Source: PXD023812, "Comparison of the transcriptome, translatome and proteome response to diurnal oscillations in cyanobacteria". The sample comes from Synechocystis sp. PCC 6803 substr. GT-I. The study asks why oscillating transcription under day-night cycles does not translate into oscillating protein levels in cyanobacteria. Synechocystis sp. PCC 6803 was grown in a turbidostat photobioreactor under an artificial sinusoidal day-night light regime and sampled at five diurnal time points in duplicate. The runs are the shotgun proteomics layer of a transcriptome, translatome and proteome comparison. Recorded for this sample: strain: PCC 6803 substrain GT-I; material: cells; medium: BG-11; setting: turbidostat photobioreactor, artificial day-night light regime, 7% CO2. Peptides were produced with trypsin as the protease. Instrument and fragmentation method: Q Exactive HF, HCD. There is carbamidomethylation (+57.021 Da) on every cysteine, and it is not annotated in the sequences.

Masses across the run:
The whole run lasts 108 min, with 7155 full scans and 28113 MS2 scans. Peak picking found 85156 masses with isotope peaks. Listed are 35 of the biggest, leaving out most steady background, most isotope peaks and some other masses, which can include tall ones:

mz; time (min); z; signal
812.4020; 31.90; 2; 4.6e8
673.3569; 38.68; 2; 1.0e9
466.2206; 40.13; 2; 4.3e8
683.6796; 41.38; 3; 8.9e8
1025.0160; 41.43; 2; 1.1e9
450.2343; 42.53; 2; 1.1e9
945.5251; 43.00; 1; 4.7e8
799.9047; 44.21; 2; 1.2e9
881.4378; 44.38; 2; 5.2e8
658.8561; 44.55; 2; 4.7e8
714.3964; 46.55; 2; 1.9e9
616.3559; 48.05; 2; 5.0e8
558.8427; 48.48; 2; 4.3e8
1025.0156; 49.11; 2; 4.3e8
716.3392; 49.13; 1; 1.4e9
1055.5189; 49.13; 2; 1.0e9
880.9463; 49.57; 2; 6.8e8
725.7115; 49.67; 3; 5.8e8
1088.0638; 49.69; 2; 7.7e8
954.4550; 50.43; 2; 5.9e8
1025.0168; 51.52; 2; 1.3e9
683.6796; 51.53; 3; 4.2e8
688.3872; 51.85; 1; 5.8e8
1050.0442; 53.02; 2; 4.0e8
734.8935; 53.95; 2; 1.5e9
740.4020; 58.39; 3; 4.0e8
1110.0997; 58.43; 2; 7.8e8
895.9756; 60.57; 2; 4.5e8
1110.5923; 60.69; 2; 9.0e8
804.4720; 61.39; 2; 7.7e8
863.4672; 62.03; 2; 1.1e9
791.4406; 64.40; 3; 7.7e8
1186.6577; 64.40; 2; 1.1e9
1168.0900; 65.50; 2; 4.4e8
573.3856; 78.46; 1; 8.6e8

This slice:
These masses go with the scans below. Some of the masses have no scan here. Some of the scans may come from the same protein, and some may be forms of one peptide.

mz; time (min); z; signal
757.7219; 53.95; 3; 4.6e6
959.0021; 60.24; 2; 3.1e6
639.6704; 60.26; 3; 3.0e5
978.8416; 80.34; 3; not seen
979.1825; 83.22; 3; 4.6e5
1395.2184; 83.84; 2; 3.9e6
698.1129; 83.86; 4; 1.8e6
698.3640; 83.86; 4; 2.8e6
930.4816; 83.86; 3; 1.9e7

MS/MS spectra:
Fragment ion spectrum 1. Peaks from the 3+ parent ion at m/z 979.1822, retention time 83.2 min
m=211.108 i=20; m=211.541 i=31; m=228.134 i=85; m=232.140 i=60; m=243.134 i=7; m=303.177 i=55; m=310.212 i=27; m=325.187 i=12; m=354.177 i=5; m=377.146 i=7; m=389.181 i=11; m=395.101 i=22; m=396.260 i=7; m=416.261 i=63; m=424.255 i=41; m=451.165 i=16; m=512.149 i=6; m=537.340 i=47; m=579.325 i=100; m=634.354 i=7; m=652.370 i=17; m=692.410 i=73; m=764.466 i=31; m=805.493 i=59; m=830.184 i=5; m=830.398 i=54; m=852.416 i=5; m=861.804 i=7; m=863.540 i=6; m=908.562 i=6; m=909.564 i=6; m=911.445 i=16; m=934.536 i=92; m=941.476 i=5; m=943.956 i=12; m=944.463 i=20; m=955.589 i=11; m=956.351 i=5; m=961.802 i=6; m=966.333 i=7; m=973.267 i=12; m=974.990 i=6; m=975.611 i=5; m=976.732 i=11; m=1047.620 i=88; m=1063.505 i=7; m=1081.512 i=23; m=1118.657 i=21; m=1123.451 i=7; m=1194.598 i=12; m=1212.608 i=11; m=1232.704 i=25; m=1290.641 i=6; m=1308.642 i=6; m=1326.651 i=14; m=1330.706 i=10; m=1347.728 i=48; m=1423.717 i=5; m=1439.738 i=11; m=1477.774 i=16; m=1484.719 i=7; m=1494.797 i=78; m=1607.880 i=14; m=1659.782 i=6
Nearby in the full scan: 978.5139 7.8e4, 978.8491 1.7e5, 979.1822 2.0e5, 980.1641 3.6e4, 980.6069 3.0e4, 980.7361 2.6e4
Peptide candidates:
#1 VQPVINIDGSDSTIFDNALELLYLAGR at M+2 (confidence 99%)
Fragment assignments:
b2-NH3 211.108
b2 228.134
y2 232.140
internal LE 243.134
y3 303.177
internal PVI 310.212
b3 325.187
internal FDN 377.146
a4 396.260
y4 416.261
b4 424.255
b5 537.340
y5 579.325
b6-NH3 634.354
internal PVINID 652.370
y6 692.410
b7 764.466
y7 805.493
y8 934.536
y9 1047.620
y10 1118.657
y11 1232.704
b13-H2O 1308.642
b13 1326.651
y12-NH3 1330.706
y12 1347.728
b14 1439.738
y13-NH3 1477.774
y13 1494.797
y14 1607.880

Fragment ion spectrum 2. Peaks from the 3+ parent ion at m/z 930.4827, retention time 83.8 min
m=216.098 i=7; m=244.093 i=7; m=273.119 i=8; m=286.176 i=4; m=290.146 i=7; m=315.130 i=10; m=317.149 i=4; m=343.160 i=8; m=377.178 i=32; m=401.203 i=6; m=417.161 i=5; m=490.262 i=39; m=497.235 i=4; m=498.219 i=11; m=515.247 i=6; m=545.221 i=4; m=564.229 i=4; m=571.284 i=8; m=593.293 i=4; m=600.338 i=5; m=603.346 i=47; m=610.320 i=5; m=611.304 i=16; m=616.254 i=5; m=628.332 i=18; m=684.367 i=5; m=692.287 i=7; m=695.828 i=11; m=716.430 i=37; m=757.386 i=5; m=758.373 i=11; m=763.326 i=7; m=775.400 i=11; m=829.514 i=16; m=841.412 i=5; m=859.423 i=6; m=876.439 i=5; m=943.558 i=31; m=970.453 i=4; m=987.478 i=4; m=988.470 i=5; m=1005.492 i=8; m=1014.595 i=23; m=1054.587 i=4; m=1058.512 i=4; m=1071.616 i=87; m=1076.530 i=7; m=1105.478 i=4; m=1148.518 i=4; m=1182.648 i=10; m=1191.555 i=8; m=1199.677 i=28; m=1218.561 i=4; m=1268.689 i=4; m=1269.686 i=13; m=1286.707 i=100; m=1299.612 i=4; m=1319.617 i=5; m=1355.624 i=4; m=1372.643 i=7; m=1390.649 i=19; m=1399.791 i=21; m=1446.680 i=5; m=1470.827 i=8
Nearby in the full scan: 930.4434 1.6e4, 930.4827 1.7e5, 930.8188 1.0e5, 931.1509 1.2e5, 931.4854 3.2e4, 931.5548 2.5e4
Peptide candidates:
#1 TALDNLFTEADQAISQGANLIILSDR (confidence 99%)
Fragment assignments:
internal SQ 216.098
internal DQ 244.093
y2-NH3 273.119
b3 286.176
y2 290.146
internal ADQ 315.130
internal LDN 343.160
y3 377.178
b4 401.203
internal TEAD 417.161
y4 490.262
b5-H2O 497.235
b5-NH3 498.219
b5 515.247
y11++ 600.338
y5 603.346
b6-H2O 610.320
b6-NH3 611.304
b6 628.332
y6 716.430
b7-H2O 757.386
b7-NH3 758.373
b7 775.400
y7 829.514
b8-NH3 859.423
b8 876.439
y8 943.558
b9-H2O 987.478
b9-NH3 988.470
b9 1005.492
y9 1014.595
y10-NH3 1054.587
b10-H2O 1058.512
y10 1071.616
b10 1076.530
y11-NH3 1182.648
b11 1191.555
y11 1199.677
y12-H2O 1268.689
y12-NH3 1269.686
y12 1286.707
b12 1319.617
b13-H2O 1372.643
b13 1390.649
y13 1399.791
y14 1470.827

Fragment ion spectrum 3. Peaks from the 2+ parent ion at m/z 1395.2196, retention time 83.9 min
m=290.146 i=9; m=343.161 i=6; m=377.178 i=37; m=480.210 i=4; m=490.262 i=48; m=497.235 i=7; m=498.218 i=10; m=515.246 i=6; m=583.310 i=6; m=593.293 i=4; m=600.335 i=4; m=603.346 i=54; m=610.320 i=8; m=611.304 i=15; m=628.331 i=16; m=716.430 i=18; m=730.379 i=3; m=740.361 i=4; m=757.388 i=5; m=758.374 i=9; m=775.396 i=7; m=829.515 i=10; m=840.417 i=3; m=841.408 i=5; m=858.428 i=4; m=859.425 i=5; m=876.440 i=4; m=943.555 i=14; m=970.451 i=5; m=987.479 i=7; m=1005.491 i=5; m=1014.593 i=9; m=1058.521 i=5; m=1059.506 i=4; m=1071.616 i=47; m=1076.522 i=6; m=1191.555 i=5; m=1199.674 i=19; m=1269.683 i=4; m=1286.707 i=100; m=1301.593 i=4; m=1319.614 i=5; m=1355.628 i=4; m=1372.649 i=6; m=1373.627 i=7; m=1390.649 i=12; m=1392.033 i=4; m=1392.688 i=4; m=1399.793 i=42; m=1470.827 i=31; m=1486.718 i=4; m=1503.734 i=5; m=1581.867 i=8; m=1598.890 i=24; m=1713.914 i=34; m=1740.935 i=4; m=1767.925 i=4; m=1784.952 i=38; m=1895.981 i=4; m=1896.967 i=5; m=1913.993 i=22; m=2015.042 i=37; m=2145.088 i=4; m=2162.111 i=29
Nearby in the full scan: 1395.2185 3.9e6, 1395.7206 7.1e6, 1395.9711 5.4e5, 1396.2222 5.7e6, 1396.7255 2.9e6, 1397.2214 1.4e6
Same neutral mass as scan 2, at another charge and at about the same time. Shared peaks include scan 2's y7, y8, y9, y10, y11, y12, y13 and y14.
Peptide candidates:
#1 TALDNLFTEADQAISQGANLIILSDR (confidence 99%)
Fragment assignments:
y2 290.146
internal LDN 343.161
y3 377.178
y4 490.262
b5-H2O 497.235
b5-NH3 498.218
b5 515.246
a6 600.335
y5 603.346
b6-H2O 610.320
b6-NH3 611.304
b6 628.331
y6 716.430
b7-H2O 757.388
b7-NH3 758.374
b7 775.396
y7 829.515
b8-H2O 858.428
b8-NH3 859.425
b8 876.440
y8 943.555
b9-H2O 987.479
b9 1005.491
y9 1014.593
b10-H2O 1058.521
b10-NH3 1059.506
y10 1071.616
b10 1076.522
b11 1191.555
y11 1199.674
y12-NH3 1269.683
y12 1286.707
b12-H2O 1301.593
b12 1319.614
b13-H2O 1372.649
b13-NH3 1373.627
b13 1390.649
y13 1399.793
y14 1470.827
b14-NH3 1486.718
b14 1503.734
y15-NH3 1581.867
y15 1598.890
y16 1713.914
y17-NH3 1767.925
y17 1784.952
y18-H2O 1895.981
y18-NH3 1896.967
y18 1913.993
y19 2015.042
y20-NH3 2145.088
y20 2162.111

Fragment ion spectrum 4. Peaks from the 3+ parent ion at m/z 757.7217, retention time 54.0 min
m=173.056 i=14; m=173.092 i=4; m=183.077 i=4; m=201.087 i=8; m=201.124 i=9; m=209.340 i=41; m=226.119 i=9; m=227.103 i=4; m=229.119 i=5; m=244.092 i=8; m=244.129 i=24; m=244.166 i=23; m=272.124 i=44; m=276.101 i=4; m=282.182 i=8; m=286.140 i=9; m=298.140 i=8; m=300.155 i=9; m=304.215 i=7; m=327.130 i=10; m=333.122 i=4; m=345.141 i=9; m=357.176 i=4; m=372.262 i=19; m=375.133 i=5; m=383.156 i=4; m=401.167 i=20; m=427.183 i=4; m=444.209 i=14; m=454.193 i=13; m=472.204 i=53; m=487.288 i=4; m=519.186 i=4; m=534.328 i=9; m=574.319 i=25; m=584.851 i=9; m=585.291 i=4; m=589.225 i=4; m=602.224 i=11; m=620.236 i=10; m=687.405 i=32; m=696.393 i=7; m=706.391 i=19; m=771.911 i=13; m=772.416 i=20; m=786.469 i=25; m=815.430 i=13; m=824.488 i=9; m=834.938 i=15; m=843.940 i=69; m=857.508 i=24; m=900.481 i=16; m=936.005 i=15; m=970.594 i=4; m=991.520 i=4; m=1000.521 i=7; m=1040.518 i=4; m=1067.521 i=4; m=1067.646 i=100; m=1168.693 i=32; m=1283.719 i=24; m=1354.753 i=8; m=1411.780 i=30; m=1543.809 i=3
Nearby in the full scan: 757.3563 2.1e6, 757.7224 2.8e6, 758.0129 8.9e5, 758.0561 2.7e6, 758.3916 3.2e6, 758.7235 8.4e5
Peptide candidates:
#1 DGVEAIGSMGADTPLAVLSDKPK (confidence 99%)
Fragment assignments:
b2 173.056
internal EA-CO 173.092
internal EA-H2O 183.077
internal EA 201.087
internal LS 201.124
internal VE 229.119
internal GAD 244.092
a3 244.129
y2 244.166
b3 272.124
internal GSM 276.101
internal PLA 282.182
internal GVE 286.140
internal VEA 300.155
internal GSMG 333.122
internal GADT 345.141
internal GVEA 357.176
y3 372.262
internal MGAD 375.133
b4-H2O 383.156
b4 401.167
a5 444.209
b5-H2O 454.193
b5 472.204
y4 487.288
y10++ 534.328
y5 574.319
y11++ 584.851
b6 585.291
y6 687.405
y14++ 706.391
y15++ 771.911
y15++ 13C 772.416
y7 786.469
y16++ 815.430
y17-H2O++ 834.938
y17++ 843.940
y8 857.508
y18++ 900.481
y19++ 936.005
y9 970.594
y20-H2O++ 991.520
y20++ 1000.521
y10 1067.646
y11 1168.693
y12 1283.719
y13 1354.753
y14 1411.780

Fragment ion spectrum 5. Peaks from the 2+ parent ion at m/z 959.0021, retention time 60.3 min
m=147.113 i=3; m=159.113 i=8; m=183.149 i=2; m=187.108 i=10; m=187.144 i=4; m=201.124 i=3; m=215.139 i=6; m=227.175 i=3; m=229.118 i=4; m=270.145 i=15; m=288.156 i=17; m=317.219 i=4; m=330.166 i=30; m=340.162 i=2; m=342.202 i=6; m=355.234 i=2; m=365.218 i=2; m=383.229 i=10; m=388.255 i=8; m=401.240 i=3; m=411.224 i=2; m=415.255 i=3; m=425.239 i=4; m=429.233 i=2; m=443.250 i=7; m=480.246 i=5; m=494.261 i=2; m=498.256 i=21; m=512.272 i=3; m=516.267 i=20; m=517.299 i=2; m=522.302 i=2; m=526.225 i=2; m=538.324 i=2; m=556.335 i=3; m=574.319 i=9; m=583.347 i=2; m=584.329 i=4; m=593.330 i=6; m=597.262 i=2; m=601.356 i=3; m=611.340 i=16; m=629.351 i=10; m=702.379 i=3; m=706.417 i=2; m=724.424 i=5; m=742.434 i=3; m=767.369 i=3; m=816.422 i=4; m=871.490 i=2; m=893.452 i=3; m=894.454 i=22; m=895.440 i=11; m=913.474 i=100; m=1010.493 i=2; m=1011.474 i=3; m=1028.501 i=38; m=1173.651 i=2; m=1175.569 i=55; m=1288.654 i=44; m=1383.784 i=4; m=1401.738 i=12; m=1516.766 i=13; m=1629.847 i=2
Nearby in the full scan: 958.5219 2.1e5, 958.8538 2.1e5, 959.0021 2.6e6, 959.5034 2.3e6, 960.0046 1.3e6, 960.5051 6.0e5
Peptide candidates:
#1 SVTLDILFDPNQGEAGLK (confidence 99%)
Fragment assignments:
y1 147.113
a2 159.113
b2 187.108
internal TL-CO 187.144
internal VT 201.124
internal TL 215.139
internal IL 227.175
internal LD 229.118
b3-H2O 270.145
b3 288.156
y3 317.219
internal TLD 330.166
internal PNQ 340.162
internal LDI 342.202
b4-H2O 383.229
y4 388.255
b4 401.240
internal VTLD 429.233
internal TLDI 443.250
b5-H2O 498.256
b5 516.267
y5 517.299
internal PNQGE 526.225
y6 574.319
internal PNQGEA 597.262
a6 601.356
b6-H2O 611.340
b6 629.351
y7 702.379
b7-H2O 724.424
b7 742.434
y8 816.422
b8-H2O 871.490
y9 913.474
y10-H2O 1010.493
y10-NH3 1011.474
y10 1028.501
y11 1175.569
y12 1288.654
y13 1401.738
y14 1516.766
y15 1629.847

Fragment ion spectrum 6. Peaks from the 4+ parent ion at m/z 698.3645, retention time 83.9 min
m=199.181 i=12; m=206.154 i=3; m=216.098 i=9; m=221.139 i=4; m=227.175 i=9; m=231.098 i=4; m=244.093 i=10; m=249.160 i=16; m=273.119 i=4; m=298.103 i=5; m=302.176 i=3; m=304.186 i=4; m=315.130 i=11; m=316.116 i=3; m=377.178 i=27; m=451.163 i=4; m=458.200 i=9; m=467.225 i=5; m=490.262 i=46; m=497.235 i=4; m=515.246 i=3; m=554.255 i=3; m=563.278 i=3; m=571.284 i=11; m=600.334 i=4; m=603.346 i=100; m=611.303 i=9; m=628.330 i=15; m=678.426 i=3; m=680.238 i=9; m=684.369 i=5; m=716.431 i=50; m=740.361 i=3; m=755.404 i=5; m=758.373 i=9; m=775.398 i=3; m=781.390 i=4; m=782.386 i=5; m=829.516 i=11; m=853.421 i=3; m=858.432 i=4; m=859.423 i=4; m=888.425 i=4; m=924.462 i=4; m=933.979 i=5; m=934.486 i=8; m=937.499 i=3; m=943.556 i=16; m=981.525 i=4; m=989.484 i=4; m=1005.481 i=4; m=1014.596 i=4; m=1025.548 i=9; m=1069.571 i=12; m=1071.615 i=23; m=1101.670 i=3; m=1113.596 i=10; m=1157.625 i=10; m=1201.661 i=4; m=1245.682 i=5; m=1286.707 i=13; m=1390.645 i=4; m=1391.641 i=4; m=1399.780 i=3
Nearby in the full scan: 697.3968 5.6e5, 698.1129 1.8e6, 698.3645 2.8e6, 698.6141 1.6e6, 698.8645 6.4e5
Peptide candidates:
#1 TALDNLFTEADQAISQGANLIILSDR at M+1 (confidence 99%)
Fragment assignments:
internal LI-CO 199.181
internal SQ 216.098
internal LI 227.175
internal TE 231.098
internal DQ 244.093
y2-NH3 273.119
internal EAD-H2O 298.103
y5++ 302.176
internal ADQ 315.130
internal EAD 316.116
y3 377.178
y4 490.262
b5-H2O 497.235
b5 515.246
a6 600.334
y5 603.346
b6-NH3 611.303
b6 628.330
y6 716.431
b7-NH3 758.373
b7 775.398
y7 829.516
b8-H2O 858.432
b8-NH3 859.423
y8 943.556
b9 1005.481
y9 1014.596
y10 1071.615
y12 1286.707
b13 1390.645
b13 13C 1391.641
y13 1399.780

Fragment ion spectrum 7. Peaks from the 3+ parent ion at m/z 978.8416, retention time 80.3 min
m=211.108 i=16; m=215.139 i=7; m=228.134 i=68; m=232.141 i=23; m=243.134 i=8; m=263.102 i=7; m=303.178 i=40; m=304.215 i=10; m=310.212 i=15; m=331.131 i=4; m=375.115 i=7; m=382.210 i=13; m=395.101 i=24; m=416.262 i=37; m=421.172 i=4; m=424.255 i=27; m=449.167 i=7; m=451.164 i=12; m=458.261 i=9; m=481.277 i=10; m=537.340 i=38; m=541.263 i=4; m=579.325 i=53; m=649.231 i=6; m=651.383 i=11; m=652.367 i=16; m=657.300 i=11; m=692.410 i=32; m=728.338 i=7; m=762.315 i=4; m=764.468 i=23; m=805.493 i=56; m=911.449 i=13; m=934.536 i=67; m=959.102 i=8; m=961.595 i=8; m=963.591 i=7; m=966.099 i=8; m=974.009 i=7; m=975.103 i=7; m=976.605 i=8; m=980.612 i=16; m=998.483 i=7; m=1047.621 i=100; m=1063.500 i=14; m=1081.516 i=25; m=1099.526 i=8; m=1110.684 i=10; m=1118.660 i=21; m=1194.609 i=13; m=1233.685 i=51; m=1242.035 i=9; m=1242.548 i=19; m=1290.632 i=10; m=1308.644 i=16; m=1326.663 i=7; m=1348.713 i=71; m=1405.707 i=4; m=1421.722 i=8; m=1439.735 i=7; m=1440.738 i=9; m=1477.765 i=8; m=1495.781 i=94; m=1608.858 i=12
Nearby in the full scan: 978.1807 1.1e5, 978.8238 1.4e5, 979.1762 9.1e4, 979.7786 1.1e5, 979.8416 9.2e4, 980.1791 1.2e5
Peptide candidates:
#1 VQPVINIDGSDSTIFDN(deam)ALELLYLAGR (confidence 99%)
Fragment assignments:
b2-NH3 211.108
internal TI 215.139
b2 228.134
y2 232.141
internal LE 243.134
internal FD 263.102
y3 303.178
internal PVI 310.212
internal DGSD 375.115
y4 416.262
b4 424.255
internal FDN(deam)A 449.167
b5 537.340
y5 579.325
b6 651.383
internal PVINID 652.367
y6 692.410
b7 764.468
y7 805.493
y8 934.536
y9 1047.621
y10 1118.660
y11 1233.685
b13-H2O 1308.644
b13 1326.663
y12 1348.713
b14-H2O 1421.722
b14 1439.735
b14 13C 1440.738
y13-H2O 1477.765
y13 1495.781
y14 1608.858

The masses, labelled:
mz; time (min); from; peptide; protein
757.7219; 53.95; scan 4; DGVEAIGSMGADTPLAVLSDKPK; gltB
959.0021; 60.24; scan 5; SVTLDILFDPNQGEAGLK; gltB
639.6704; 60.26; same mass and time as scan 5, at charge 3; SVTLDILFDPNQGEAGLK; gltB
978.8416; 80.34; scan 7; VQPVINIDGSDSTIFDN(deam)ALELLYLAGR; gltB
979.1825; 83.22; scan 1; VQPVINIDGSDSTIFDNALELLYLAGR at M+2; gltB
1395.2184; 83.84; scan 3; TALDNLFTEADQAISQGANLIILSDR; gltB
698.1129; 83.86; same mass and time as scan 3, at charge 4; TALDNLFTEADQAISQGANLIILSDR; gltB
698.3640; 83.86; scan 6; TALDNLFTEADQAISQGANLIILSDR at M+1; gltB
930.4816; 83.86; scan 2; TALDNLFTEADQAISQGANLIILSDR; gltB

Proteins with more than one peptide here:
- Scans 1, 2, 3, 4, 5, 6 and 7: 4 peptides of Ferredoxin-dependent glutamate synthase 1 (gltB, P55037). These scans cover residues 307-333, 512-534 and 609-652 of its 1550 residues.